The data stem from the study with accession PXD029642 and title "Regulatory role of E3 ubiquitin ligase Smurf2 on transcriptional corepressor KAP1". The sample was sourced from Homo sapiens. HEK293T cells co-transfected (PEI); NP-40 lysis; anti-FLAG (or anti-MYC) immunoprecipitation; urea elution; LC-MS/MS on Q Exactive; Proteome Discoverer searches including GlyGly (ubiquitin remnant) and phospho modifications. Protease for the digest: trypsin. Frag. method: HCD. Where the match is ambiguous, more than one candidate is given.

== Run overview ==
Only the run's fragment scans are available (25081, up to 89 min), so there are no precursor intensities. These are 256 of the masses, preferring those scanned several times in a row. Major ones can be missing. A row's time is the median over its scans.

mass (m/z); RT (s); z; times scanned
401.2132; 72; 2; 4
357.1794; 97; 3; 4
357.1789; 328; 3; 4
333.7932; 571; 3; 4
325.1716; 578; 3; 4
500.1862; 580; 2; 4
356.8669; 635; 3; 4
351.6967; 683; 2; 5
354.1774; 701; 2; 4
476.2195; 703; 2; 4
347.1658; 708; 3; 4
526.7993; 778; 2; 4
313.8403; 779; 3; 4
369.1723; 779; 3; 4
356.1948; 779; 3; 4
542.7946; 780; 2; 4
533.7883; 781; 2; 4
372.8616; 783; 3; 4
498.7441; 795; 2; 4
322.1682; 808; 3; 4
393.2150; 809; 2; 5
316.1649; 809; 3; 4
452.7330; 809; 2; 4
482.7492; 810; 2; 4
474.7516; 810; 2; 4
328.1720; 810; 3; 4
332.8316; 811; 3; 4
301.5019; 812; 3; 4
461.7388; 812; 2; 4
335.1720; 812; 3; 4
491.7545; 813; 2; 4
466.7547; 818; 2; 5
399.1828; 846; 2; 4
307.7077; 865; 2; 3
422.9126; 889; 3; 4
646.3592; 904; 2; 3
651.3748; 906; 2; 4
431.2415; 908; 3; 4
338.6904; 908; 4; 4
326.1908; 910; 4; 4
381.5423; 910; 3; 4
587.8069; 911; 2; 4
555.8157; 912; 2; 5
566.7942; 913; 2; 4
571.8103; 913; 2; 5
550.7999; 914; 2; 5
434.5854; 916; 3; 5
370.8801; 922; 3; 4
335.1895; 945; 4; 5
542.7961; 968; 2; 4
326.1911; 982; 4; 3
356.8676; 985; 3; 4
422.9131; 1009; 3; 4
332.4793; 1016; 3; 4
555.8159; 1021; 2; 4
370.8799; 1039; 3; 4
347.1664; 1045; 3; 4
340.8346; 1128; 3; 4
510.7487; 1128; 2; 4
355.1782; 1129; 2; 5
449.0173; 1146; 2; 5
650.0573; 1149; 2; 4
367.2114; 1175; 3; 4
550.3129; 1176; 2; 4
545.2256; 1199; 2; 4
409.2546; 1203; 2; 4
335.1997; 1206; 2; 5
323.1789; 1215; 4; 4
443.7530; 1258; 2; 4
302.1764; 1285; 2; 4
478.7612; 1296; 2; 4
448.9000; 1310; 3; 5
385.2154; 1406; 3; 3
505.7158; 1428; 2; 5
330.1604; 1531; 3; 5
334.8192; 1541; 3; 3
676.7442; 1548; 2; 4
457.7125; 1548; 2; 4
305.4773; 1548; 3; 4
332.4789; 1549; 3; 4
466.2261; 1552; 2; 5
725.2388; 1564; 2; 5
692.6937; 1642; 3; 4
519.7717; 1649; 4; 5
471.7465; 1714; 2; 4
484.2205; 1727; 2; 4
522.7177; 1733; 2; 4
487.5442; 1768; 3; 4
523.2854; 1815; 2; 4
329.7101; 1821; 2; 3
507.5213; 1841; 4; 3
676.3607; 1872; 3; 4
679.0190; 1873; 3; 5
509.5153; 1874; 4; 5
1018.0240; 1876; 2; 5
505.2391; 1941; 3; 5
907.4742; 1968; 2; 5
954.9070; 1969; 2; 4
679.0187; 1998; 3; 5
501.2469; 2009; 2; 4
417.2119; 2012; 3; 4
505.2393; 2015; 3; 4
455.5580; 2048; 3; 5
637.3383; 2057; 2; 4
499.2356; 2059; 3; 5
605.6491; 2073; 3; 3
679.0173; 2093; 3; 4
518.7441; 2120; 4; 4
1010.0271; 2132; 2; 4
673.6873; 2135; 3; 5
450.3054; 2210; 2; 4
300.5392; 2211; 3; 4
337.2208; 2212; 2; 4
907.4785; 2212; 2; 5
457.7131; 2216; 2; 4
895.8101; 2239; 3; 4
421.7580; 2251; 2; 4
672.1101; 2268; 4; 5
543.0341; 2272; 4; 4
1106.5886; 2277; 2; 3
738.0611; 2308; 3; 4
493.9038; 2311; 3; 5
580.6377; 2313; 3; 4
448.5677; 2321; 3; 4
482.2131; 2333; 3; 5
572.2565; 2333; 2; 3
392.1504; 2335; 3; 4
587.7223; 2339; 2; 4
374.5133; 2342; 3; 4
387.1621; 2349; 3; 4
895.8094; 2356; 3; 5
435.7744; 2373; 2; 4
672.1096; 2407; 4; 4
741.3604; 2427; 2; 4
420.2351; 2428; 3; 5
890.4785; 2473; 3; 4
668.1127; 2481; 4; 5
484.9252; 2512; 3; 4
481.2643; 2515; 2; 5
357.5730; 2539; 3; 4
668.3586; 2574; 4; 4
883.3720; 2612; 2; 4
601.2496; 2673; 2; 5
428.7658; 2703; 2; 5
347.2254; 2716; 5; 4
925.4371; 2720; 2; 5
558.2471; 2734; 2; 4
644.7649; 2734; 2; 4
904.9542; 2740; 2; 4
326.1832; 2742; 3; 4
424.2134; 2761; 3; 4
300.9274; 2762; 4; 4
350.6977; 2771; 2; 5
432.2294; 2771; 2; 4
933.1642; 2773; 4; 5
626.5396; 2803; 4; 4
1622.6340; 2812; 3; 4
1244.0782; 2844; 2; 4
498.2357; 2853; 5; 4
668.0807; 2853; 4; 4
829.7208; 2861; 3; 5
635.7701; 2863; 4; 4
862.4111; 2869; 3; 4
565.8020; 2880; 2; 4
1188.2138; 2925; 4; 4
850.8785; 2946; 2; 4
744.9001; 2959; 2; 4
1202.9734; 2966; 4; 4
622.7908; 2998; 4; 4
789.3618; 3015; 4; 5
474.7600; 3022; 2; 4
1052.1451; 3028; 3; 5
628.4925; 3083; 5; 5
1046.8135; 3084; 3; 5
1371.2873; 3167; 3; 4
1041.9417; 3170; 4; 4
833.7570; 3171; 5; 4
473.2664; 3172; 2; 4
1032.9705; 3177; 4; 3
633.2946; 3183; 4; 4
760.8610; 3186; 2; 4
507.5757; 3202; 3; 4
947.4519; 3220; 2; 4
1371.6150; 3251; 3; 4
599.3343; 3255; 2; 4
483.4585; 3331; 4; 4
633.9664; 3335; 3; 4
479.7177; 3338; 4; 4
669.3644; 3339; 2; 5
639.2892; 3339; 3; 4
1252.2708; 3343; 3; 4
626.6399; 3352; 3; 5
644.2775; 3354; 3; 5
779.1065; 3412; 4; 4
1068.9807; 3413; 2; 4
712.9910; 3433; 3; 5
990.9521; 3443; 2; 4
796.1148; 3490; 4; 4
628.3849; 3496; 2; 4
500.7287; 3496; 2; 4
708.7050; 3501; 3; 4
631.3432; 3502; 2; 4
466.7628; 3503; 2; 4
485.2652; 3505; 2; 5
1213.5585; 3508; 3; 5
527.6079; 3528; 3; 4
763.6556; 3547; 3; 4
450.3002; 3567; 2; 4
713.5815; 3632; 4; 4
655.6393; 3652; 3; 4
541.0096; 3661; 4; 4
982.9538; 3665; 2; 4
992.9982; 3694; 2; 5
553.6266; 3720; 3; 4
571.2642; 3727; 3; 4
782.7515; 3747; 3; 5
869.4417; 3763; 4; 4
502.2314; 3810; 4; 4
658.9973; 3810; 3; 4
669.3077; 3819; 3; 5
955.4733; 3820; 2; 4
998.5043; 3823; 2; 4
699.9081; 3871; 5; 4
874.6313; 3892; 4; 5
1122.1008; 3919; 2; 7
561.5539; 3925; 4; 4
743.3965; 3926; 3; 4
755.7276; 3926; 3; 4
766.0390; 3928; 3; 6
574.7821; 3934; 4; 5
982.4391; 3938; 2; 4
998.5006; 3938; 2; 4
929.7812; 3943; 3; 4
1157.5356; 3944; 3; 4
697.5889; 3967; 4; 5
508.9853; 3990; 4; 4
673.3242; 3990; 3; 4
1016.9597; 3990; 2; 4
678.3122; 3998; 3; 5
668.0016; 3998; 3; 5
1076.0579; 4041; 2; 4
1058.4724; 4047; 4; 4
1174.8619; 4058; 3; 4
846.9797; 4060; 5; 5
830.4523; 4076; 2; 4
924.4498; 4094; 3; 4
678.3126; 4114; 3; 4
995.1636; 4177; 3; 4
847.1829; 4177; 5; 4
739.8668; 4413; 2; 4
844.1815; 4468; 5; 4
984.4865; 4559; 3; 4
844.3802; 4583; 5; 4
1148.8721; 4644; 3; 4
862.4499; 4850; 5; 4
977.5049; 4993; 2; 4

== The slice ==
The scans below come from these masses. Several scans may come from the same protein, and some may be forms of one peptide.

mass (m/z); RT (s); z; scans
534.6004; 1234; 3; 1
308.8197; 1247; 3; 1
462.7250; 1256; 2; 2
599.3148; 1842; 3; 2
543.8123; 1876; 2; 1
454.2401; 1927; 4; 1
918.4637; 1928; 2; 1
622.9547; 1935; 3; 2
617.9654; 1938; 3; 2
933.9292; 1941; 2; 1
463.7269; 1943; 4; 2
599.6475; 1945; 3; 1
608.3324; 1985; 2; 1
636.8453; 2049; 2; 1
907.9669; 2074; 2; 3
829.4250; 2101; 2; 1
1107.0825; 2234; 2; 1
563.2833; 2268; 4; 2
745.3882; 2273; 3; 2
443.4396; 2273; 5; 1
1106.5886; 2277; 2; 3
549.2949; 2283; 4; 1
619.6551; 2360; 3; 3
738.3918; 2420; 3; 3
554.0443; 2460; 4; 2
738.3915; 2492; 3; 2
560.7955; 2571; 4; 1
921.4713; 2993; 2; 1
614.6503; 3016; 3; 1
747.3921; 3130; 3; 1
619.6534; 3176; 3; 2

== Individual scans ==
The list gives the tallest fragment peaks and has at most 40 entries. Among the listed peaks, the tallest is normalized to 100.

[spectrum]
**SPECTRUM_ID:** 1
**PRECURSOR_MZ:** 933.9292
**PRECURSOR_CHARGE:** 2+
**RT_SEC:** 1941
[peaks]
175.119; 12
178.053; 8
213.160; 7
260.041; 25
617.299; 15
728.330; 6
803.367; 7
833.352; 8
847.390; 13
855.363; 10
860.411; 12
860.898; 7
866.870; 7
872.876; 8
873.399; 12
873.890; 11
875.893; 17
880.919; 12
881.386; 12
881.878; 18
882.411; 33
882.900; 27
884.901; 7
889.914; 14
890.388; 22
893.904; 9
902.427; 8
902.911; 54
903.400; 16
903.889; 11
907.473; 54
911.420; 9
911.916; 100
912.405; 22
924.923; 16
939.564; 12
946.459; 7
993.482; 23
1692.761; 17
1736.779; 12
Best candidate: VLVNDAQKVTEGQQER and an iron(III) ion in place of three protons (+52.911 Da), position not fixed by the fragments, probability 0.40; else other, probability 0.60
Protein: Transcription intermediary factor 1-beta (TRIM28, Q13263), if the peptide is right
Peak identities:
- y1, 175.119
- y5, 617.299
- y7, 847.390
- y8, 946.459
- b2, 213.160
- y6-H2O, 728.330
- precursor-H2O 2+, 924.923

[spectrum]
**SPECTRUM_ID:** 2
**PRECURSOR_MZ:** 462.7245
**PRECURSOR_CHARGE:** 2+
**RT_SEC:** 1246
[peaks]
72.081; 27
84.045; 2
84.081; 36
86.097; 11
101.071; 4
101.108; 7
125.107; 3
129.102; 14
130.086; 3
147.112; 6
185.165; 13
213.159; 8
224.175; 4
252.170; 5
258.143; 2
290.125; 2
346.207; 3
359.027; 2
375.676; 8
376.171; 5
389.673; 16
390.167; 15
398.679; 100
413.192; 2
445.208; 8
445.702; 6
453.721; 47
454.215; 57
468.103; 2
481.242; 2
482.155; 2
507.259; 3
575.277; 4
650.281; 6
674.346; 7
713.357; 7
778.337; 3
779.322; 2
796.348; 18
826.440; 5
Best candidate: VLVNDAQK plus a calcium ion in place of two protons (+37.947 Da), site not determined, probability 0.65; else other, probability 0.35
Protein: Transcription intermediary factor 1-beta (TRIM28, Q13263), if the peptide is right
Peak identities:
- y1, 147.112
- y3, 346.207
- y7 2+, 413.192
- b2, 213.159
- b6, 650.281
- b7, 778.337
- y1-H2O, 129.102
- y1-NH3, 130.086
- y2-NH3, 258.143
- y4-NH3, 482.155
- a2, 185.165
- precursor-H2O 2+, 453.721
- precursor-NH3 2+, 454.215
- V immonium, 72.081
- Q-NH3 immonium, 84.045
- K-NH3 immonium, 84.081
- L/I immonium, 86.097
- Q immonium, 101.071
- K immonium, 101.108

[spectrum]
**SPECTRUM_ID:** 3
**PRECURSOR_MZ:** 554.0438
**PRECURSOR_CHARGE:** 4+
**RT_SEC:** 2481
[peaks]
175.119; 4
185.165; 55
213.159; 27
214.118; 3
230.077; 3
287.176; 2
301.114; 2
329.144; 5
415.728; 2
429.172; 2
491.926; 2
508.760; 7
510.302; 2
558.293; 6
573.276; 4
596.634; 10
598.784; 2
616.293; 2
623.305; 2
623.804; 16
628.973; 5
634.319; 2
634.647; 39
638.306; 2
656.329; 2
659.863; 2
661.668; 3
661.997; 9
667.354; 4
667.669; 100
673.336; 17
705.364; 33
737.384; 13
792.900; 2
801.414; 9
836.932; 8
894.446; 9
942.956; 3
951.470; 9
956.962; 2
Best candidate: VLVNDAQKVTEGQ[Deamidated]QERLER, probability 0.85; else VLVNDAQKVTEGQQ[Deamidated]ERLER, probability 0.10
Protein: Transcription intermediary factor 1-beta (TRIM28, Q13263)
Peak identities for the first candidate:
- y1, 175.119
- y4 2+, 287.176
- y6 2+, 415.728
- y8 2+, 508.760
- y9 2+, 573.276
- y10 2+, 623.804
- y11 2+, 673.336
- y12 2+, 737.384
- y12 3+, 491.926
- y13 2+, 801.414
- y14 2+, 836.932
- y14 3+, 558.293
- y15 2+, 894.446
- y15 3+, 596.634
- y16 2+, 951.470
- y16 3+, 634.647
- y17 3+, 667.669
- y18 3+, 705.364
- b2, 213.159
- y13-NH3 2+, 792.900
- y16-NH3 2+, 942.956
- a2, 185.165
- internal VN, 214.118
- internal ND, 230.077
- internal NDA, 301.114
- internal VND, 329.144
- internal NDAQ, 429.172

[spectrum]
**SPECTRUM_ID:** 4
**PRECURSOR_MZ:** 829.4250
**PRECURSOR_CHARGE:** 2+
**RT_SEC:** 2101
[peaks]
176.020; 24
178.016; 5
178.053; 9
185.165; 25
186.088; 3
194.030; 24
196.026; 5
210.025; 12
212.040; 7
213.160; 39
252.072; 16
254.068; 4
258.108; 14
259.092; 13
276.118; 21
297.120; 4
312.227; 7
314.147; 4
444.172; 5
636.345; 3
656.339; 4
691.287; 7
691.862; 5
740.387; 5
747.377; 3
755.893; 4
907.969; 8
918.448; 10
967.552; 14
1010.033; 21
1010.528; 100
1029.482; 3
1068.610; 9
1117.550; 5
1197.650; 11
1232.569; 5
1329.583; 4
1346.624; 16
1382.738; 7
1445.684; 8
Best candidate: VLVNDAQKVTEGQQE, probability 0.99
Protein: Transcription intermediary factor 1-beta (TRIM28, Q13263)
Peak identities:
- y2, 276.118
- y6, 691.287
- y8, 918.448
- y10, 1117.550
- y11, 1232.569
- y12, 1346.624
- y13, 1445.684
- b2, 213.160
- b3, 312.227
- b7, 740.387
- b9, 967.552
- b10, 1068.610
- b11, 1197.650
- b13, 1382.738
- b13 2+, 691.862
- b14 2+, 755.893
- y2-H2O, 258.108
- y2-NH3, 259.092
- y4-NH3, 444.172
- y9-NH3, 1029.482
- y12-NH3, 1329.583
- b14-NH3 2+, 747.377
- a2, 185.165
- internal GQ, 186.088
- internal GQQ, 314.147

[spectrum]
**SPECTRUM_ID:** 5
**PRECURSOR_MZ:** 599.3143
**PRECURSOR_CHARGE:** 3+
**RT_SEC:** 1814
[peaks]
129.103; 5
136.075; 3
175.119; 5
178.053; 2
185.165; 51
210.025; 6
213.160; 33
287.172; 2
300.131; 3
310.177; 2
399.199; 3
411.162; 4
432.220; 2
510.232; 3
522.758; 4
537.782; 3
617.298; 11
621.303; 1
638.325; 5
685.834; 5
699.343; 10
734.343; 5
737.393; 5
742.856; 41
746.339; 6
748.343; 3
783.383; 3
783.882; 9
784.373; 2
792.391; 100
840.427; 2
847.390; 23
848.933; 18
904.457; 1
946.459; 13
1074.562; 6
Against scan 3, the neutral mass is about 417.23 Da lighter. Shared peaks include scan 3's b2 and y1. Shifted by that mass, divided by the ion's charge: scan 3's y15 2+ to 685.834 (y12 2+ here), y16 2+ to 742.856 (y13 2+ here).
Best candidate: VLVND[Dehydrated]AQKVTEGQQER, probability 0.85; else other, probability 0.15
Protein: Transcription intermediary factor 1-beta (TRIM28, Q13263)
Peak identities:
- y1, 175.119
- y3, 432.220
- y5, 617.298
- y6, 746.339
- y7, 847.390
- y8, 946.459
- y9, 1074.562
- y9 2+, 537.782
- y12 2+, 685.834
- y13 2+, 742.856
- y14 2+, 792.391
- y15 2+, 848.933
- b2, 213.160
- y13-NH3 2+, 734.343
- y14-H2O 2+, 783.383
- y14-NH3 2+, 783.882
- y15-NH3 2+, 840.427
- a2, 185.165
- internal ND[Dehydrated]AQ, 411.162

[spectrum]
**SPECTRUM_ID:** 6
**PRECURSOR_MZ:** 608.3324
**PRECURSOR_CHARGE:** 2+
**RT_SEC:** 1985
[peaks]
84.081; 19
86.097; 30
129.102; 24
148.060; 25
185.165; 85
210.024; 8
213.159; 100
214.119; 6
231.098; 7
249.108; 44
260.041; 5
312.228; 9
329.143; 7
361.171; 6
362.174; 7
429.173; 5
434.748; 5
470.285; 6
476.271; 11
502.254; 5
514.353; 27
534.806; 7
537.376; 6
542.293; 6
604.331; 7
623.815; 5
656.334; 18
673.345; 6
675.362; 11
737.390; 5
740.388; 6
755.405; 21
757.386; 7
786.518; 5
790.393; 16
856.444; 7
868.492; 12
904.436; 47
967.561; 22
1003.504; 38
Relative to scan 4, the neutral mass is about 442.19 Da lighter. The peaks in common include that scan's b2, b3, b7 and b9. Shifted by that mass, divided by the ion's charge: scan 4's b14 2+ to 534.806 (b10 2+ here), y6 to 249.108 (y2 here), y8 to 476.271 (y4 here), y10 to 675.362 (y6 here), y11 to 790.393 (y7 here).
Best candidate: VLVNDAQKVTE, probability 0.99
Protein: Transcription intermediary factor 1-beta (TRIM28, Q13263)
Peak identities:
- y1, 148.060
- y2, 249.108
- y4, 476.271
- y5, 604.331
- y6, 675.362
- y7, 790.393
- y8, 904.436
- y9, 1003.504
- y9 2+, 502.254
- b2, 213.159
- b3, 312.228
- b7, 740.388
- b8, 868.492
- b8 2+, 434.748
- b9, 967.561
- b10 2+, 534.806
- y2-H2O, 231.098
- a2, 185.165
- internal VN, 214.119
- internal VND, 329.143
- internal NDAQ, 429.173
- K-NH3 immonium, 84.081
- L/I immonium, 86.097

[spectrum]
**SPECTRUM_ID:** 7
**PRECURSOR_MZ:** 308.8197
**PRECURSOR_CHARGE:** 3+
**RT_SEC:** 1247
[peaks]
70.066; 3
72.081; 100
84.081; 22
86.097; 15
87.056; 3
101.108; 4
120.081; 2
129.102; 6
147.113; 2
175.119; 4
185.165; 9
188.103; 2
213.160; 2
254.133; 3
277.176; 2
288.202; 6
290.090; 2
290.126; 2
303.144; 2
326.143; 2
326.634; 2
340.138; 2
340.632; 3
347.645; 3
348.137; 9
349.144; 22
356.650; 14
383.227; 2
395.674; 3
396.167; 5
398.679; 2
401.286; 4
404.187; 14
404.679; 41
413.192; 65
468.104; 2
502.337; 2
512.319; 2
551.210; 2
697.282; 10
Best candidate: no confident match

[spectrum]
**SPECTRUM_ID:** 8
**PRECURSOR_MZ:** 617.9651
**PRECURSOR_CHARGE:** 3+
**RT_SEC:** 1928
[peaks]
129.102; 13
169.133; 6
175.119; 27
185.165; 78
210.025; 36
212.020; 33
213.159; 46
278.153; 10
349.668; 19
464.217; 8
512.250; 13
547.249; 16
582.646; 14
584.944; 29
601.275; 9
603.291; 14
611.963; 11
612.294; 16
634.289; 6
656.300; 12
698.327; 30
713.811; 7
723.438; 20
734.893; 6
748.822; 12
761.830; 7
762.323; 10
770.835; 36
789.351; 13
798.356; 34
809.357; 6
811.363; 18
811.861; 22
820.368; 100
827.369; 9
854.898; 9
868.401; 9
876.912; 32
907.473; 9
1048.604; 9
Best candidate: VLVNDAQKVTEGQQER with a calcium ion in place of two protons (+37.947 Da); the site is not settled, probability 0.40; else other, probability 0.60
Protein: Transcription intermediary factor 1-beta (TRIM28, Q13263), if the peptide is right
Peak identities:
- y1, 175.119
- y12 2+, 713.811
- y13 2+, 770.835
- y14 2+, 820.368
- y14 3+, 547.249
- y15 2+, 876.912
- y15 3+, 584.944
- b2, 213.159
- y13-H2O 2+, 761.830
- y13-NH3 2+, 762.323
- y14-H2O 2+, 811.363
- y14-NH3 2+, 811.861
- y15-NH3 2+, 868.401
- a2, 185.165
- precursor-H2O 3+, 611.963
- precursor-NH3 3+, 612.294

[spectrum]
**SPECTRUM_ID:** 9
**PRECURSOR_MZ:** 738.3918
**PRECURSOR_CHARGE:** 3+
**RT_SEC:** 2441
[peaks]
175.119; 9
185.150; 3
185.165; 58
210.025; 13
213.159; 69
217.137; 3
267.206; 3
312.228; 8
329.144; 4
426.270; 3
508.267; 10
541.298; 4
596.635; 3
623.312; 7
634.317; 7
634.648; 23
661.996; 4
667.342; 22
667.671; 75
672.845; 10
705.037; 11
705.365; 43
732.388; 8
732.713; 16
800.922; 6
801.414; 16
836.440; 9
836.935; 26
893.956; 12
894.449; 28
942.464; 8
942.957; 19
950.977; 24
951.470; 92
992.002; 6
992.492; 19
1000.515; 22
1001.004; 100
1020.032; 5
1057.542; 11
The same neutral mass as scan 3, at another charge. A modification may sit on another residue here, which would move the fragments between the two sites. The peaks in common include that scan's y1, y13 2+, y14 2+, y15 2+, y16 2+, y16 3+, y17 3+ and y18 3+.
Best candidate: VLVNDAQ[Deamidated]KVTEGQQERLER, probability 0.90
Protein: Transcription intermediary factor 1-beta (TRIM28, Q13263)
Peak identities:
- y1, 175.119
- y8 2+, 508.267
- y10 2+, 623.312
- y11 2+, 672.845
- y13 2+, 801.414
- y14 2+, 836.935
- y15 2+, 894.449
- y16 2+, 951.470
- y16 3+, 634.648
- y17 2+, 1001.004
- y17 3+, 667.671
- y18 2+, 1057.542
- y18 3+, 705.365
- b2, 213.159
- b3, 312.228
- b4, 426.270
- b5, 541.298
- b18 2+, 1020.032
- y16-H2O 2+, 942.464
- y16-NH3 2+, 942.957
- y17-H2O 2+, 992.002
- y17-NH3 2+, 992.492
- a2, 185.165
- precursor-H2O 3+, 732.388
- precursor-NH3 3+, 732.713
- internal VND, 329.144

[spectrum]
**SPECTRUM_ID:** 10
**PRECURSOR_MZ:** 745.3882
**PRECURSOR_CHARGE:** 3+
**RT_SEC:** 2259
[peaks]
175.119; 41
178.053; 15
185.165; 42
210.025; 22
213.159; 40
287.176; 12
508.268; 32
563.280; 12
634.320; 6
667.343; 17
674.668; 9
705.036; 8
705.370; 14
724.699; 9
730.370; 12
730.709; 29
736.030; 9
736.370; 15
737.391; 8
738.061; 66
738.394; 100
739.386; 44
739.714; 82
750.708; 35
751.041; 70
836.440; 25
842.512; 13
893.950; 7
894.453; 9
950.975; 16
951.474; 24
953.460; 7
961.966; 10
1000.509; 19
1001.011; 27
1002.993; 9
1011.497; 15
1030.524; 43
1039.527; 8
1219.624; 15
Best candidate: VLVNDAQKVTEGQQERLER with a sodium ion in place of a proton (+21.982 Da); the site is not settled, probability 0.40; else other, probability 0.60
Protein: Transcription intermediary factor 1-beta (TRIM28, Q13263), if the peptide is right
Peak identities:
- y1, 175.119
- y4 2+, 287.176
- y8 2+, 508.268
- y14 2+, 836.440
- y16 2+, 961.966
- y17 2+, 1011.497
- y17 3+, 674.668
- b2, 213.159
- b5, 563.280
- b6, 634.320
- b11, 1219.624
- b18 2+, 1030.524
- y16-NH3 2+, 953.460
- y17-NH3 2+, 1002.993
- a2, 185.165
- precursor-H2O 3+, 739.386
- precursor-NH3 3+, 739.714

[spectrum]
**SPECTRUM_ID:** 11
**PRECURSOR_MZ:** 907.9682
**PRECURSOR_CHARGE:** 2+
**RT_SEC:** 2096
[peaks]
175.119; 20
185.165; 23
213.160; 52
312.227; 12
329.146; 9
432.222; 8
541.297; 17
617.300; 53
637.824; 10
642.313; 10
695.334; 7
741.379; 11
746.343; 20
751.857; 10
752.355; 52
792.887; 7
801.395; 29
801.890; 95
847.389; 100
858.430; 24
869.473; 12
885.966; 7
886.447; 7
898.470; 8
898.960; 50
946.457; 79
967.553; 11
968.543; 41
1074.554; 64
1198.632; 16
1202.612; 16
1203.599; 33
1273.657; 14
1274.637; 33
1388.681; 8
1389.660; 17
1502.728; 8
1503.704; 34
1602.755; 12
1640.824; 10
Relative to scan 3, the neutral mass is about 398.22 Da lighter. The peaks in common include scan 3's b2 and y1. Moved by the same mass, divided by the ion's charge: scan 3's y14 2+ to 637.824 (y11 2+ here), y15 2+ to 695.334 (y12 2+ here), y16 2+ to 752.355 (y13 2+ here).
Best candidate: VLVNDAQ[Deamidated]KVTEGQQER, probability 0.95
Protein: Transcription intermediary factor 1-beta (TRIM28, Q13263)
Peak identities:
- y1, 175.119
- y3, 432.222
- y5, 617.300
- y6, 746.343
- y7, 847.389
- y8, 946.457
- y9, 1074.554
- y10, 1203.599
- y11, 1274.637
- y11 2+, 637.824
- y12, 1389.660
- y12 2+, 695.334
- y13, 1503.704
- y13 2+, 752.355
- y14 2+, 801.890
- y15 2+, 858.430
- b2, 213.160
- b3, 312.227
- b5, 541.297
- b7, 741.379
- b8, 869.473
- b9, 968.543
- b11, 1198.632
- b15, 1640.824
- y14-H2O 2+, 792.887
- a2, 185.165
- precursor-H2O 2+, 898.960
- internal VND, 329.146

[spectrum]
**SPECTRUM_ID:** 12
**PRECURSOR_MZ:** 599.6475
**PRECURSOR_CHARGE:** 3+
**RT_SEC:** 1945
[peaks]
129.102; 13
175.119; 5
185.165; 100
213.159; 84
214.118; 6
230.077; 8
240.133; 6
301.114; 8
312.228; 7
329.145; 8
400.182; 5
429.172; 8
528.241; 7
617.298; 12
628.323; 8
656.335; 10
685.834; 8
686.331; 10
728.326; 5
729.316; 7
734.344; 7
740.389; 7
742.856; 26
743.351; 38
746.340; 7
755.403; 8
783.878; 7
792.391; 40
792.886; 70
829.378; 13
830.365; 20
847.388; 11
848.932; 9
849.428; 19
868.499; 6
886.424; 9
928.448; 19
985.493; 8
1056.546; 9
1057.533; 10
Best candidate: unidentified

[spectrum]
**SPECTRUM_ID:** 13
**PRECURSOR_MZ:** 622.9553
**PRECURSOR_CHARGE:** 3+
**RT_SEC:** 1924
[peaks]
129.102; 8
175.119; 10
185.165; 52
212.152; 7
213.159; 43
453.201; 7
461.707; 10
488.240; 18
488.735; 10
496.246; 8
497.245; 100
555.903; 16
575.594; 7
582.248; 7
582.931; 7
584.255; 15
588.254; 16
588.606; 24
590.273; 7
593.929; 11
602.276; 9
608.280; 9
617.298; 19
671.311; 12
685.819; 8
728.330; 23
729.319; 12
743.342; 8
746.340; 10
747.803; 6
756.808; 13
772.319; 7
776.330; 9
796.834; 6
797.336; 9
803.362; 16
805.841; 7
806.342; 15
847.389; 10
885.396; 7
Best candidate: VLVNDAQKVTEGQQER, carrying an iron(III) ion in place of three protons (+52.911 Da) at an undetermined site, probability 0.40; else other, probability 0.60
Protein: Transcription intermediary factor 1-beta (TRIM28, Q13263), if the peptide is right
Peak identities:
- y1, 175.119
- y5, 617.298
- y6, 746.340
- y7, 847.389
- b2, 213.159
- y6-H2O, 728.330
- y6-NH3, 729.319
- a2, 185.165

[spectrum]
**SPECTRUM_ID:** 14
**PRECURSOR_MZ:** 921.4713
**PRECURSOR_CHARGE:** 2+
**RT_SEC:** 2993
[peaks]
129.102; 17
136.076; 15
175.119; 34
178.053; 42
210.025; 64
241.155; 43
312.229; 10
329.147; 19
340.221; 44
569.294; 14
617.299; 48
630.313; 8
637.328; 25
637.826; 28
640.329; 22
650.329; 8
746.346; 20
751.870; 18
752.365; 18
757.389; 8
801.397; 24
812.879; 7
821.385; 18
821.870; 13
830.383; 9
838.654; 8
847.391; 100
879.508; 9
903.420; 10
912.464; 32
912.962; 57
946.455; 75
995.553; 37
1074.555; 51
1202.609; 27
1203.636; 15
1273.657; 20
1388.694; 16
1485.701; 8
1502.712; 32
Against scan 11, this peptide measures about 27.01 Da heavier. Shared peaks include scan 11's y1, y5, y6, y7, y8 and y9. Moved by the same mass: scan 11's b9 to 995.553.
Best candidate: [Formyl]-VLVNDAQKVTEGQQER, probability 0.85; else other, probability 0.15
Protein: Transcription intermediary factor 1-beta (TRIM28, Q13263)
Peak identities:
- y1, 175.119
- y5, 617.299
- y6, 746.346
- y7, 847.391
- y8, 946.455
- y9, 1074.555
- y10, 1202.609
- y11, 1273.657
- y11 2+, 637.328
- y12, 1388.694
- y13, 1502.712
- y13 2+, 751.870
- y14 2+, 801.397
- b2, 241.155
- b3, 340.221
- b5, 569.294
- b6, 640.329
- b9, 995.553
- y13-NH3, 1485.701
- a3, 312.229
- precursor-H2O 2+, 912.464
- precursor-NH3 2+, 912.962
- internal VND, 329.147
- y11 2+ isotope, 637.826
- y13 2+ isotope, 752.365

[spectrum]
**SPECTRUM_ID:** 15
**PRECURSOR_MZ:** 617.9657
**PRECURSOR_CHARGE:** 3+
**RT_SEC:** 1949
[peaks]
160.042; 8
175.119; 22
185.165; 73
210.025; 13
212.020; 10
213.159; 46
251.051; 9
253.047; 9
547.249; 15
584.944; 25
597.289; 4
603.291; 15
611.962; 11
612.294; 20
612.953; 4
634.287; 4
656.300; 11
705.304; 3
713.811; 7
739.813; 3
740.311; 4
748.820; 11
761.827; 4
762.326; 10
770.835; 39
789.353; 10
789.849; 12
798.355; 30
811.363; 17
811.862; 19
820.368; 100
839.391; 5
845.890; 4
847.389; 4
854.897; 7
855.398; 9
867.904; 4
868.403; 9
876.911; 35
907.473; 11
Best candidate: VLVNDAQKVTEGQQER and a calcium ion in place of two protons (+37.947 Da), position not fixed by the fragments, probability 0.40; else other, probability 0.60
Protein: Transcription intermediary factor 1-beta (TRIM28, Q13263), if the peptide is right
Peak identities:
- y1, 175.119
- y7, 847.389
- y12 2+, 713.811
- y13 2+, 770.835
- y14 2+, 820.368
- y14 3+, 547.249
- y15 2+, 876.911
- y15 3+, 584.944
- b2, 213.159
- b15 2+, 839.391
- y12-NH3 2+, 705.304
- y13-H2O 2+, 761.827
- y13-NH3 2+, 762.326
- y14-H2O 2+, 811.363
- y14-NH3 2+, 811.862
- y15-H2O 2+, 867.904
- y15-NH3 2+, 868.403
- a2, 185.165
- precursor-H2O 3+, 611.962
- precursor-NH3 3+, 612.294

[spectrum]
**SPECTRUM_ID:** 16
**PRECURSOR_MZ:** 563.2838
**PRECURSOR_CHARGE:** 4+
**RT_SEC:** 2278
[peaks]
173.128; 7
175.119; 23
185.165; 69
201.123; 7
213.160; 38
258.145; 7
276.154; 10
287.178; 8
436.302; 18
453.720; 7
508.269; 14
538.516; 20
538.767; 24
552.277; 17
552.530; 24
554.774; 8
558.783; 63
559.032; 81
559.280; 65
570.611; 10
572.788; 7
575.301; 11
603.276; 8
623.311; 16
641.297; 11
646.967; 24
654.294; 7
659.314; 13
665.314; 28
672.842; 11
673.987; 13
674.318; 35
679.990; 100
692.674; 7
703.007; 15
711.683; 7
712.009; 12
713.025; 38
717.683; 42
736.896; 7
Relative to scan 9, this peptide measures about 36.95 Da heavier. Recurring here: scan 9's b2, y1, y8 2+, y10 2+ and y11 2+. Shifted by that mass, divided by the ion's charge: that scan's y16 3+ to 646.967, y17 3+ to 679.990, y18 3+ to 717.683.
Best candidate: VLVNDAQKVTEGQQERLER and a calcium ion in place of two protons (+37.947 Da), position not fixed by the fragments, probability 0.90
Protein: Transcription intermediary factor 1-beta (TRIM28, Q13263)
Peak identities:
- y1, 175.119
- y4 2+, 287.178
- y8 2+, 508.269
- y9 2+, 572.788
- y10 2+, 623.311
- y11 2+, 672.842
- y12 2+, 736.896
- y16 3+, 646.967
- y17 3+, 679.990
- y18 3+, 717.683
- y18 4+, 538.516
- b2, 213.160
- b8 2+, 453.720
- b18 3+, 692.674
- a2, 185.165
- precursor-H2O 4+, 558.783
- precursor-NH3 4+, 559.032
- internal VT-CO, 173.128
- internal VT, 201.123
- y18 4+ isotope, 538.767
- precursor-NH3 4+ isotope, 559.280

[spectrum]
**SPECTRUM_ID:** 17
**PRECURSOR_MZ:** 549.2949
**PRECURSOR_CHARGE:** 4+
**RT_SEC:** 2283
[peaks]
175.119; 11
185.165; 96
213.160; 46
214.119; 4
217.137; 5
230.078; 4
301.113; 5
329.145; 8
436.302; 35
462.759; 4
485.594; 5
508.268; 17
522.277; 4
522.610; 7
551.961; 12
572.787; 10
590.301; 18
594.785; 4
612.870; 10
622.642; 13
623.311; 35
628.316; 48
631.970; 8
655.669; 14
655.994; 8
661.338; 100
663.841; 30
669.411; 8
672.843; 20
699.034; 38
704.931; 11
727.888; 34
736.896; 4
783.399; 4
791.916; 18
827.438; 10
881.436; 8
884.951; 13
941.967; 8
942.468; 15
Best candidate: none found

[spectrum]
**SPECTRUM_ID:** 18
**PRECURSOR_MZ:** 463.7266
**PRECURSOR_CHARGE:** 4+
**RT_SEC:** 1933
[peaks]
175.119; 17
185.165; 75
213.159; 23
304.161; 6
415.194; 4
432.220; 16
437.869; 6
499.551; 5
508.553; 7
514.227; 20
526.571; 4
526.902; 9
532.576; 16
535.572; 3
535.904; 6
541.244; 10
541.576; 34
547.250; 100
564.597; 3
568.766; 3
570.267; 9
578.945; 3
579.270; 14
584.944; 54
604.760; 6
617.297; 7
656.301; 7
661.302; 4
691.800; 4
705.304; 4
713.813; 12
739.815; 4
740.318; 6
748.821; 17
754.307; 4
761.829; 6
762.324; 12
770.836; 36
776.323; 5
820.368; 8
Compared with scan 16, the neutral mass is about 398.23 Da lighter. Shared peaks include that scan's b2 and y1. Shifted by that mass, divided by the ion's charge: scan 16's y16 3+ to 514.227 (y13 3+ here), y17 3+ to 547.250 (y14 3+ here), y18 3+ to 584.944 (y15 3+ here).
Best candidate: VLVNDAQKVTEGQQER and a calcium ion in place of two protons (+37.947 Da), position not fixed by the fragments, probability 0.90
Protein: Transcription intermediary factor 1-beta (TRIM28, Q13263)
Peak identities:
- y1, 175.119
- y2, 304.161
- y3, 432.220
- y5, 617.297
- y11 2+, 656.301
- y11 3+, 437.869
- y12 2+, 713.813
- y13 2+, 770.836
- y13 3+, 514.227
- y14 2+, 820.368
- y14 3+, 547.250
- y15 3+, 584.944
- b2, 213.159
- y3-NH3, 415.194
- y12-NH3 2+, 705.304
- y13-H2O 2+, 761.829
- y13-NH3 2+, 762.324
- a2, 185.165

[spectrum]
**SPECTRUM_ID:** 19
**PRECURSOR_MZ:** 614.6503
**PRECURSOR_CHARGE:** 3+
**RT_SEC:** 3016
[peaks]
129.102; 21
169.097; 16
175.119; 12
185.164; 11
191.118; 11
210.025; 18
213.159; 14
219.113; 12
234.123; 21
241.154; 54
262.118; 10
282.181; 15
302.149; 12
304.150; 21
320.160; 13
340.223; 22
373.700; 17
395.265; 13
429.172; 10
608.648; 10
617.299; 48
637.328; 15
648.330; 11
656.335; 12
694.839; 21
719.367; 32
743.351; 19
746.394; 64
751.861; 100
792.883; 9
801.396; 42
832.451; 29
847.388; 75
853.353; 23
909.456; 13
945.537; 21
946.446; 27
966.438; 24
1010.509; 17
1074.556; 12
The same neutral mass as scan 14, in a different charge state and at about the same time. Shared peaks include that scan's b3, y1, y5, y7, y9, y11 2+, y13 2+ and y14 2+.
Best candidate: [Formyl]-VLVNDAQKVTEGQQER, probability 0.80; else other, probability 0.20
Protein: Transcription intermediary factor 1-beta (TRIM28, Q13263), if the peptide is right
Peak identities:
- y1, 175.119
- y5, 617.299
- y7, 847.388
- y9, 1074.556
- y11 2+, 637.328
- y12 2+, 694.839
- y13 2+, 751.861
- y14 2+, 801.396
- b2, 241.154
- b3, 340.223
- y13-NH3 2+, 743.351
- y14-NH3 2+, 792.883
- a2, 213.159
- precursor-H2O 3+, 608.648
- internal NDAQ, 429.172

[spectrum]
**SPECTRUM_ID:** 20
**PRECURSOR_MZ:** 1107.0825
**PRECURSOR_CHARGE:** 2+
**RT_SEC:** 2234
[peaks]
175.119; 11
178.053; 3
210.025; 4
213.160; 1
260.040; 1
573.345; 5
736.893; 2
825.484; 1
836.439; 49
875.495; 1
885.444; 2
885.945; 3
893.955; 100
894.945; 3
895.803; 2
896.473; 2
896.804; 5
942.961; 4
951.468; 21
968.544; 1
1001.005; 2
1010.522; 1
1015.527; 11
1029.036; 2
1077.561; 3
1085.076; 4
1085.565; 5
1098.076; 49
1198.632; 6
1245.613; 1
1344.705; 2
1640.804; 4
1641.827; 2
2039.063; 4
The same neutral mass as scan 9, at another charge, but 3 min earlier. A modification may sit on another residue here, which would move the fragments between the two sites. Shared peaks include scan 9's b2, y1, y16 2+ and y17 2+.
Best candidate: VLVN[Deamidated]DAQKVTEGQQERLER, probability 0.99
Protein: Transcription intermediary factor 1-beta (TRIM28, Q13263)
Peak identities:
- y1, 175.119
- y4, 573.345
- y8, 1015.527
- y10, 1245.613
- y12 2+, 736.893
- y14 2+, 836.439
- y15 2+, 893.955
- y16 2+, 951.468
- y17 2+, 1001.005
- b2, 213.160
- b9, 968.544
- b11, 1198.632
- b15, 1640.804
- b18, 2039.063
- y15-NH3 2+, 885.444
- y16-NH3 2+, 942.961
- precursor-H2O 2+, 1098.076
- y15-NH3 2+ isotope, 885.945

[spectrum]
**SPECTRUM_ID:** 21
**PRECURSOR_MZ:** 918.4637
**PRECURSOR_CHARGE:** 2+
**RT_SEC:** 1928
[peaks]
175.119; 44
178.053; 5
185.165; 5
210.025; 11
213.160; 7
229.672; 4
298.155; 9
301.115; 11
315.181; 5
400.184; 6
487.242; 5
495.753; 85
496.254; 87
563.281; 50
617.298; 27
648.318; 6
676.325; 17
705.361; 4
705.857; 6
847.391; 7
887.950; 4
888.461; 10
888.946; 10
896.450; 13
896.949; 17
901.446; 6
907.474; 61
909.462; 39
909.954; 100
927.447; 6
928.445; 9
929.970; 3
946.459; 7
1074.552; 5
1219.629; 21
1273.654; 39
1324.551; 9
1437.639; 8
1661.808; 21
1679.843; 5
Best candidate: VLVNDAQKVTEGQQER plus a sodium ion in place of a proton (+21.982 Da), site not determined, probability 0.40; else other, probability 0.60
Protein: Transcription intermediary factor 1-beta (TRIM28, Q13263), if the peptide is right
Peak identities:
- y1, 175.119
- y5, 617.298
- y7, 847.391
- y8, 946.459
- y9, 1074.552
- y11, 1273.654
- b2, 213.160
- b5, 563.281
- b11, 1219.629
- b15, 1661.808
- y8-H2O, 928.445
- a2, 185.165
- precursor-H2O 2+, 909.462
- precursor-NH3 2+, 909.954

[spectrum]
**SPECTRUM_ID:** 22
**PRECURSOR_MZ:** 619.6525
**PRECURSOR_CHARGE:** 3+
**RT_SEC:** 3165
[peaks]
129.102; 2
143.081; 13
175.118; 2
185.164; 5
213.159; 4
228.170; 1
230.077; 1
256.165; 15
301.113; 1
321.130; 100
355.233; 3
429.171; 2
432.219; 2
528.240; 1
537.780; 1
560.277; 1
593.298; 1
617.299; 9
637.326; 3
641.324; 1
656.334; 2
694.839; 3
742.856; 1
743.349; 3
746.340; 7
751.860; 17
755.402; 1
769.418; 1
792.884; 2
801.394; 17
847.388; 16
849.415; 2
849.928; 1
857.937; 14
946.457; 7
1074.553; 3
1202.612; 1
Against scan 18, this peptide measures about 5.06 Da heavier. The peaks in common include scan 18's y1, y3 and y5.
Best candidate: [Carbamyl]-VLVNDAQKVTEGQQER, probability 0.85; else other, probability 0.15
Protein: Transcription intermediary factor 1-beta (TRIM28, Q13263)
Peak identities:
- y1, 175.118
- y3, 432.219
- y4, 560.277
- y5, 617.299
- y6, 746.340
- y7, 847.388
- y8, 946.457
- y9, 1074.553
- y9 2+, 537.780
- y10, 1202.612
- y11 2+, 637.326
- y12 2+, 694.839
- y13 2+, 751.860
- y14 2+, 801.394
- y15 2+, 857.937
- b1, 143.081
- b2, 256.165
- b3, 355.233
- y10-NH3 2+, 593.298
- y13-H2O 2+, 742.856
- y13-NH3 2+, 743.349
- y14-NH3 2+, 792.884
- a2, 228.170
- internal LV-CO, 185.164
- internal LV, 213.159
- internal ND, 230.077
- internal NDA, 301.113
- internal NDAQ, 429.171

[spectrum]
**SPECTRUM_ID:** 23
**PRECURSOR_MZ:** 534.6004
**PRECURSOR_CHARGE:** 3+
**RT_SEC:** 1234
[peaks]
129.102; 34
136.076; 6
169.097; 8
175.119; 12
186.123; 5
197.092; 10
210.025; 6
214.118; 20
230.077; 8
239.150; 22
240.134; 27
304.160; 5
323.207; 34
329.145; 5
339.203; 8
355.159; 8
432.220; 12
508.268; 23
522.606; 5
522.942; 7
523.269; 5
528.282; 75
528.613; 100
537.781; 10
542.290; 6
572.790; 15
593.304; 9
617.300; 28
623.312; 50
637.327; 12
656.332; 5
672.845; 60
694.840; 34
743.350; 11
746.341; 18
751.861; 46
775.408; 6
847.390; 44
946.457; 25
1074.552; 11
Compared with scan 5, this peptide measures about 194.14 Da lighter. Shared peaks include scan 5's y1, y3, y5, y6, y7, y8, y9 and y9 2+. Shifted by that mass, divided by the ion's charge: scan 5's y15 2+ to 751.861 (y13 2+ here).
Best candidate: VNDAQKVTEGQQER, probability 0.99
Protein: Transcription intermediary factor 1-beta (TRIM28, Q13263)
Peak identities:
- y1, 175.119
- y2, 304.160
- y3, 432.220
- y5, 617.300
- y6, 746.341
- y7, 847.390
- y8, 946.457
- y9, 1074.552
- y9 2+, 537.781
- y11 2+, 637.327
- y12 2+, 694.840
- y13 2+, 751.861
- b2, 214.118
- b3, 329.145
- b6, 656.332
- y13-NH3 2+, 743.350
- b2-NH3, 197.092
- a2, 186.123

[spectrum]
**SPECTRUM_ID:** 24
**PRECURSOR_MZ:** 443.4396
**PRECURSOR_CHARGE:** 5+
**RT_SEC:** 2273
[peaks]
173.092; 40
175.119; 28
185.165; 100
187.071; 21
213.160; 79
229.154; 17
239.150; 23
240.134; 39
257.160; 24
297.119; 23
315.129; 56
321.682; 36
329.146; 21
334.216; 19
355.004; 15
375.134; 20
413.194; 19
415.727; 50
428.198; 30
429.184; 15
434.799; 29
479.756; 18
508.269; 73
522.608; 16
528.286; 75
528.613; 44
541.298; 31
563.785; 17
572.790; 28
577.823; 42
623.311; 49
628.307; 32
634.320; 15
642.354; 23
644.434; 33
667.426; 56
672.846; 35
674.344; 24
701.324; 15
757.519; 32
Best candidate: VLVNDAQKVTEGQQERLER as its M+1 isotope, probability 0.98
Protein: Transcription intermediary factor 1-beta (TRIM28, Q13263)
Peak identities:
- y1, 175.119
- y6 2+, 415.727
- y7 2+, 479.756
- y8 2+, 508.269
- y9 2+, 572.790
- y10 2+, 623.311
- y11 2+, 672.846
- y16 3+, 634.320
- b2, 213.160
- b5, 541.298
- y9-H2O 2+, 563.785
- a2, 185.165
- internal DAQ, 315.129
- internal VND, 329.146

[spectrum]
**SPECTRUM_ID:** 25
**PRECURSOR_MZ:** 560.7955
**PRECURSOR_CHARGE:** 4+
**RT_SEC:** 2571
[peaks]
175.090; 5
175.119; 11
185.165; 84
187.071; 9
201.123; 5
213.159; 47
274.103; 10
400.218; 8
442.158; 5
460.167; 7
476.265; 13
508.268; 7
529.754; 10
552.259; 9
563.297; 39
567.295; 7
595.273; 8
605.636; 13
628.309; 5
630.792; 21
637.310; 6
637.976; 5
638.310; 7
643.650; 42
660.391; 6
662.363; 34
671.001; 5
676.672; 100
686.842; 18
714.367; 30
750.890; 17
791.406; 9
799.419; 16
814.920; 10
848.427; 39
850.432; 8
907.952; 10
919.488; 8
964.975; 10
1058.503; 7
Compared with scan 16, this peptide measures about 9.95 Da lighter. Recurring here: scan 16's b2, y1 and y8 2+. Shifted by that mass, divided by the ion's charge: that scan's y16 3+ to 643.650, y17 3+ to 676.672, y18 3+ to 714.367.
Best candidate: VLVNDAQKVT[Formyl]EGQQERLER, probability 0.85; else other, probability 0.15
Protein: Transcription intermediary factor 1-beta (TRIM28, Q13263)
Peak identities:
- y1, 175.119
- y8 2+, 508.268
- y10 2+, 637.310
- y11 2+, 686.842
- y12 2+, 750.890
- y13 2+, 814.920
- y14 2+, 850.432
- y14 3+, 567.295
- y15 2+, 907.952
- y15 3+, 605.636
- y16 2+, 964.975
- y16 3+, 643.650
- y17 3+, 676.672
- y18 3+, 714.367
- b2, 213.159
- y3-NH3, 400.218
- y10-H2O 2+, 628.309
- a2, 185.165
- internal DA, 187.071

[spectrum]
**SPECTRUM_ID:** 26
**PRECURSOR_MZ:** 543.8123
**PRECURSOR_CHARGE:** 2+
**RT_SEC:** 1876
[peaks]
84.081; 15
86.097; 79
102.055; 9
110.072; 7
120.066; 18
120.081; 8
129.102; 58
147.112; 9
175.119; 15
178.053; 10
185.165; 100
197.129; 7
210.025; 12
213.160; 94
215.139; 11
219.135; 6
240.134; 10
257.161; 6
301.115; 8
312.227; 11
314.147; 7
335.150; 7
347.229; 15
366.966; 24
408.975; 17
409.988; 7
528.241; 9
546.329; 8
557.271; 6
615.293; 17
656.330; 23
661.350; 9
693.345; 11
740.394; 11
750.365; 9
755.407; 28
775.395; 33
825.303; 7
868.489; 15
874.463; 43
Against scan 6, this peptide measures about 129.04 Da lighter. Recurring here: that scan's b2, b3, b7 and b8. Moved by the same mass: scan 6's y2 to 120.066 (y1 here), y4 to 347.229 (y3 here), y6 to 546.329 (y5 here), y7 to 661.350 (y6 here), y8 to 775.395 (y7 here).
Best candidate: VLVNDAQKVT, probability 0.99
Protein: Transcription intermediary factor 1-beta (TRIM28, Q13263)
Peak identities:
- y1, 120.066
- y2, 219.135
- y3, 347.229
- y5, 546.329
- y6, 661.350
- y7, 775.395
- y8, 874.463
- b2, 213.160
- b3, 312.227
- b7, 740.394
- b8, 868.489
- y1-H2O, 102.055
- a2, 185.165
- internal QK, 257.161
- internal NDA, 301.115
- K-NH3 immonium, 84.081
- L/I immonium, 86.097

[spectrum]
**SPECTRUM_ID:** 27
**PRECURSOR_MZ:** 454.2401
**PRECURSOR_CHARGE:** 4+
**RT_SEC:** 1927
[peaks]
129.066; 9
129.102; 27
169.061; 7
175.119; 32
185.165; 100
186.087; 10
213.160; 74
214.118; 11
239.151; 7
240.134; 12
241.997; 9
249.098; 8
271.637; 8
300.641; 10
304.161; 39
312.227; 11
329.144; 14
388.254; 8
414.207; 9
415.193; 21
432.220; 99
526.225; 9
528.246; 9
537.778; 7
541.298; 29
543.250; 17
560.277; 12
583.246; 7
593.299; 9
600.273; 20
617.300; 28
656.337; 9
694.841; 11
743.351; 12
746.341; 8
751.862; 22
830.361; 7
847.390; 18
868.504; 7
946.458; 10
Relative to scan 11, the neutral mass is about 0.99 Da lighter. Recurring here: that scan's b3, b5, y1, y3, y5, y6, y7 and y8. Moved by the same mass, divided by the ion's charge: that scan's y12 2+ to 694.841, y13 2+ to 751.862.
Best candidate: VLVNDAQKVTEGQQER, probability 0.99
Protein: Transcription intermediary factor 1-beta (TRIM28, Q13263)
Peak identities:
- y1, 175.119
- y2, 304.161
- y3, 432.220
- y4, 560.277
- y5, 617.300
- y6, 746.341
- y7, 847.390
- y8, 946.458
- y9 2+, 537.778
- y12 2+, 694.841
- y13 2+, 751.862
- b2, 213.160
- b3, 312.227
- b5, 541.298
- y3-H2O, 414.207
- y3-NH3, 415.193
- y4-NH3, 543.250
- y4-H2O 2+, 271.637
- y5-NH3, 600.273
- y5-NH3 2+, 300.641
- y7-NH3, 830.361
- y10-NH3 2+, 593.299
- y13-NH3 2+, 743.351
- a2, 185.165
- internal GQ, 186.087
- internal VN, 214.118
- internal VND, 329.144

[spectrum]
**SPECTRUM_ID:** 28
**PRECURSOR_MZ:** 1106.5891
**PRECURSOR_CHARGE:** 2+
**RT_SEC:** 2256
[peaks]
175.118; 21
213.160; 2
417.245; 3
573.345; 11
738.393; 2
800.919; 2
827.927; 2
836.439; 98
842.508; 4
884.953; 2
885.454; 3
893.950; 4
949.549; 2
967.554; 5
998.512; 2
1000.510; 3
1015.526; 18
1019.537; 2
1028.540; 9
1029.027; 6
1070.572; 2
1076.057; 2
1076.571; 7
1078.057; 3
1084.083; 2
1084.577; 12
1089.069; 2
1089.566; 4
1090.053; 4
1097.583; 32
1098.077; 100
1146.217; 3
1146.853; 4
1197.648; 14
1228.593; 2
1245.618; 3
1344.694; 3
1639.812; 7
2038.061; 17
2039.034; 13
Compared with scan 3, the neutral mass is about 0.98 Da lighter. The peaks in common include scan 3's b2 and y1. Shifted by that mass, divided by the ion's charge: scan 3's y13 2+ to 800.919, y14 2+ to 836.439, y15 2+ to 893.950.
Best candidate: VLVNDAQKVTEGQQERLER, probability 0.99
Protein: Transcription intermediary factor 1-beta (TRIM28, Q13263)
Peak identities:
- y1, 175.118
- y3, 417.245
- y4, 573.345
- y8, 1015.526
- y10, 1245.618
- y11, 1344.694
- y13 2+, 800.919
- y14 2+, 836.439
- y15 2+, 893.950
- y17 2+, 1000.510
- b2, 213.160
- b9, 967.554
- b11, 1197.648
- b15, 1639.812
- b18, 2038.061
- b18 2+, 1019.537
- y8-NH3, 998.512
- y10-NH3, 1228.593
- y14-NH3 2+, 827.927
- y15-H2O 2+, 884.953
- y15-NH3 2+, 885.454
- b9-H2O, 949.549
- precursor-H2O 2+, 1097.583
- precursor-NH3 2+, 1098.077

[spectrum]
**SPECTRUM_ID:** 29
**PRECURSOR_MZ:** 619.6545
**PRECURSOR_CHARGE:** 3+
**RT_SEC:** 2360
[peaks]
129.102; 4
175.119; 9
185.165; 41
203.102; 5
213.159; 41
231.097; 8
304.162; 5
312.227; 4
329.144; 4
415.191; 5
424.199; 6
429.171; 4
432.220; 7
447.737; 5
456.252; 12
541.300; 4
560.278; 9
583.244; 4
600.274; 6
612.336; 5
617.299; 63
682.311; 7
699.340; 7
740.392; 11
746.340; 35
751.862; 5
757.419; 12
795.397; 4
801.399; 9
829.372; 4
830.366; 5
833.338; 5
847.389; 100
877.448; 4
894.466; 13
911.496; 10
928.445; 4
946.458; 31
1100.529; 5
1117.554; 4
The same precursor as scan 22, but 13 min earlier. A modification may sit on another residue here, which would move the fragments between the two sites. Shared peaks include scan 22's y1, y3, y4, y5, y6, y7 and y8.
Best candidate: VLVNDAQK[Carbamyl]VTEGQQER, probability 0.90
Protein: Transcription intermediary factor 1-beta (TRIM28, Q13263)
Peak identities:
- y1, 175.119
- y2, 304.162
- y3, 432.220
- y4, 560.278
- y5, 617.299
- y6, 746.340
- y7, 847.389
- y7 2+, 424.199
- y8, 946.458
- y9, 1117.554
- b2, 213.159
- b3, 312.227
- b5, 541.300
- b6, 612.336
- b7, 740.392
- b8, 911.496
- b8 2+, 456.252
- y3-NH3, 415.191
- y5-NH3, 600.274
- y7-H2O, 829.372
- y7-NH3, 830.366
- y8-H2O, 928.445
- y9-NH3, 1100.529
- b8-NH3, 894.466
- b8-NH3 2+, 447.737
- a2, 185.165
- internal TE-CO, 203.102
- internal TE, 231.097
- internal VND, 329.144
- internal NDAQ, 429.171

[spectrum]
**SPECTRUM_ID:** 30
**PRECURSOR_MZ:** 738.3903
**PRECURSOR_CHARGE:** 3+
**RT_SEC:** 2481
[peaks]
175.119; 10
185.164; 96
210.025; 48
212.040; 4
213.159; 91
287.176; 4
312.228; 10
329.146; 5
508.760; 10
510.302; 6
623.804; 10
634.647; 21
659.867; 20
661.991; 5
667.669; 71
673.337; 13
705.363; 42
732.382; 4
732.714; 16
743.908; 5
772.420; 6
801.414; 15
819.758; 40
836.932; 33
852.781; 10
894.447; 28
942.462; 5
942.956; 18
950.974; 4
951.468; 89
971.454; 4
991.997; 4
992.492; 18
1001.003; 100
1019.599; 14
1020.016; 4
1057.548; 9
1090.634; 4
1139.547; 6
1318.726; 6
The same neutral mass as scan 20, at another charge, but 4 min later. A modification may sit on another residue here, which would move the fragments between the two sites. Shared peaks include that scan's b2, y1, y16 2+ and y17 2+.
Best candidate: VLVNDAQKVTEGQQ[Deamidated]ERLER, probability 0.60; else VLVNDAQKVTEGQ[Deamidated]QERLER, probability 0.35
Protein: Transcription intermediary factor 1-beta (TRIM28, Q13263)
Peak identities for the first candidate:
- y1, 175.119
- y4 2+, 287.176
- y8 2+, 508.760
- y10 2+, 623.804
- y11 2+, 673.337
- y13 2+, 801.414
- y14 2+, 836.932
- y15 2+, 894.447
- y16 2+, 951.468
- y16 3+, 634.647
- y17 2+, 1001.003
- y17 3+, 667.669
- y18 2+, 1057.548
- y18 3+, 705.363
- b2, 213.159
- b3, 312.228
- b18 2+, 1020.016
- y7-NH3, 942.462
- y16-NH3 2+, 942.956
- y17-H2O 2+, 991.997
- y17-NH3 2+, 992.492
- a2, 185.164
- precursor-H2O 3+, 732.382
- precursor-NH3 3+, 732.714
- internal VND, 329.146

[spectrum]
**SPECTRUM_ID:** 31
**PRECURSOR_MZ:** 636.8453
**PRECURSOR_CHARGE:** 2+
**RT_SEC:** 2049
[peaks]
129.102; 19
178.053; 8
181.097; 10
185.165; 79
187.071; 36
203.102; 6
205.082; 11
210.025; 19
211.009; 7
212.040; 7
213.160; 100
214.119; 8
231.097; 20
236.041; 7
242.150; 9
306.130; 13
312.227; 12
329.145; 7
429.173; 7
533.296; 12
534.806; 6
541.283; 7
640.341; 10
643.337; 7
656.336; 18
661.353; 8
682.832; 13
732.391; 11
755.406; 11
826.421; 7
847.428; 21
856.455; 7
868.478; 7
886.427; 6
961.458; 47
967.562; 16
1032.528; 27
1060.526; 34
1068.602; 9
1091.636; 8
Compared with scan 6, the neutral mass is about 57.03 Da heavier. Shared peaks include that scan's b2, b3, b8, b9 and b10 2+. Shifted by that mass: that scan's y1 to 205.082 (y2 here), y2 to 306.130 (y3 here), y4 to 533.296 (y5 here), y5 to 661.353 (y6 here), y6 to 732.391 (y7 here).
Best candidate: VLVNDAQKVTEG, probability 0.99
Protein: Transcription intermediary factor 1-beta (TRIM28, Q13263)
Peak identities:
- y2, 205.082
- y3, 306.130
- y5, 533.296
- y6, 661.353
- y7, 732.391
- y9, 961.458
- y10, 1060.526
- b2, 213.160
- b3, 312.227
- b8, 868.478
- b9, 967.562
- b10, 1068.602
- b10 2+, 534.806
- y2-H2O, 187.071
- y6-H2O, 643.337
- a2, 185.165
- internal TE-CO, 203.102
- internal VN, 214.119
- internal TE, 231.097
- internal VND, 329.145
- internal NDAQ, 429.173

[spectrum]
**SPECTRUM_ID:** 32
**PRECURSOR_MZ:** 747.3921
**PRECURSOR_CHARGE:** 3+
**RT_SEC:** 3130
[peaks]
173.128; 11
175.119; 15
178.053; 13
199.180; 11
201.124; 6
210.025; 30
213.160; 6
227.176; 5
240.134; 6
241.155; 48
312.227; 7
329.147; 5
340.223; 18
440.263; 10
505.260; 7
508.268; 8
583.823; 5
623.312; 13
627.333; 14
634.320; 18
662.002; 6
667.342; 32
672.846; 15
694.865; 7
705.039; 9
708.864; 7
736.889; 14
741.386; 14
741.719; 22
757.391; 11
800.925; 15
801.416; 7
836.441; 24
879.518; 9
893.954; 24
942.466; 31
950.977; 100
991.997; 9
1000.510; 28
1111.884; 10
Against scan 28, this peptide measures about 27.99 Da heavier. Recurring here: that scan's y1, y13 2+, y14 2+, y15 2+ and y17 2+. Shifted by that mass: scan 28's b2 to 241.155.
Best candidate: [Formyl]-VLVNDAQKVTEGQQERLER, probability 0.85; else other, probability 0.15
Protein: Transcription intermediary factor 1-beta (TRIM28, Q13263)
Peak identities:
- y1, 175.119
- y8 2+, 508.268
- y10 2+, 623.312
- y11 2+, 672.846
- y12 2+, 736.889
- y13 2+, 800.925
- y14 2+, 836.441
- y15 2+, 893.954
- y16 2+, 950.977
- y16 3+, 634.320
- y17 2+, 1000.510
- y17 3+, 667.342
- y18 3+, 705.039
- b2, 241.155
- b3, 340.223
- y16-NH3 2+, 942.466
- y17-NH3 2+, 991.997
- a2, 213.160
- a3, 312.227
- precursor-H2O 3+, 741.386
- precursor-NH3 3+, 741.719
- internal VT-CO, 173.128
- internal VT, 201.124
- internal VND, 329.147

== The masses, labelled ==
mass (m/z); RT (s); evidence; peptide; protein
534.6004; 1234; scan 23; VNDAQKVTEGQQER; TRIM28
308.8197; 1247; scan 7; unknown; -
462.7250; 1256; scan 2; VLVNDAQK, carrying a calcium ion in place of two protons (+37.947 Da) at an undetermined site (uncertain); TRIM28, if the peptide is right
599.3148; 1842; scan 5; VLVND[Dehydrated]AQKVTEGQQER; TRIM28
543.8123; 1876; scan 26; VLVNDAQKVT; TRIM28
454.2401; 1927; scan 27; VLVNDAQKVTEGQQER; TRIM28
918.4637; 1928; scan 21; VLVNDAQKVTEGQQER + a sodium ion in place of a proton (+21.982 Da) (site open) (only a guess); TRIM28, if the peptide is right
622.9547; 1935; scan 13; VLVNDAQKVTEGQQER with an iron(III) ion in place of three protons (+52.911 Da) (unlocalised) (only a guess); TRIM28, if the peptide is right
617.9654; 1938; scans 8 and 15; VLVNDAQKVTEGQQER with a calcium ion in place of two protons (+37.947 Da); the site is not settled (only a guess); TRIM28, if the peptide is right
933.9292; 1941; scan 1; VLVNDAQKVTEGQQER with an iron(III) ion in place of three protons (+52.911 Da); the site is not settled (only a guess); TRIM28, if the peptide is right
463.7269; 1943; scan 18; VLVNDAQKVTEGQQER with a calcium ion in place of two protons (+37.947 Da); the site is not settled; TRIM28
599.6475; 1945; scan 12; unknown; -
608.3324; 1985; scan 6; VLVNDAQKVTE; TRIM28
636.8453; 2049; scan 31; VLVNDAQKVTEG; TRIM28
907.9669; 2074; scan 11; VLVNDAQ[Deamidated]KVTEGQQER; TRIM28
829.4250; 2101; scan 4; VLVNDAQKVTEGQQE; TRIM28
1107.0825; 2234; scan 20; VLVN[Deamidated]DAQKVTEGQQERLER; TRIM28
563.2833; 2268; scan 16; VLVNDAQKVTEGQQERLER with a calcium ion in place of two protons (+37.947 Da) (unlocalised); TRIM28
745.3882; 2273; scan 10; VLVNDAQKVTEGQQERLER with a sodium ion in place of a proton (+21.982 Da); the site is not settled (only a guess); TRIM28, if the peptide is right
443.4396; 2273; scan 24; VLVNDAQKVTEGQQERLER as its M+1 isotope; TRIM28
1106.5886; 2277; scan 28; VLVNDAQKVTEGQQERLER; TRIM28
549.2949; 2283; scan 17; unknown; -
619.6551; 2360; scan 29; VLVNDAQK[Carbamyl]VTEGQQER; TRIM28
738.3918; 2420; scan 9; VLVNDAQ[Deamidated]KVTEGQQERLER; TRIM28
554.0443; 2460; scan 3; VLVNDAQKVTEGQ[Deamidated]QERLER (site uncertain); TRIM28
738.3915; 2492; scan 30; VLVNDAQKVTEGQQ[Deamidated]ERLER (site uncertain); TRIM28
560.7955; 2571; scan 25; VLVNDAQKVT[Formyl]EGQQERLER; TRIM28
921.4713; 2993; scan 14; [Formyl]-VLVNDAQKVTEGQQER; TRIM28
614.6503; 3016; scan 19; [Formyl]-VLVNDAQKVTEGQQER (uncertain); TRIM28, if the peptide is right
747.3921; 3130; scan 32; [Formyl]-VLVNDAQKVTEGQQERLER; TRIM28
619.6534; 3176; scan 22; [Carbamyl]-VLVNDAQKVTEGQQER; TRIM28

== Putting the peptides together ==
- Scans 3, 4, 5, 6, 9, 11, 14, 16, 18, 20, 22, 23, 24, 25, 26, 27, 28, 29, 30, 31 and 32: 7 peptides of Transcription intermediary factor 1-beta (TRIM28, Q13263). These scans cover residues 312-330 of its 835 residues. Scans 1, 2, 8, 10, 13, 15, 19 and 21 may belong here too.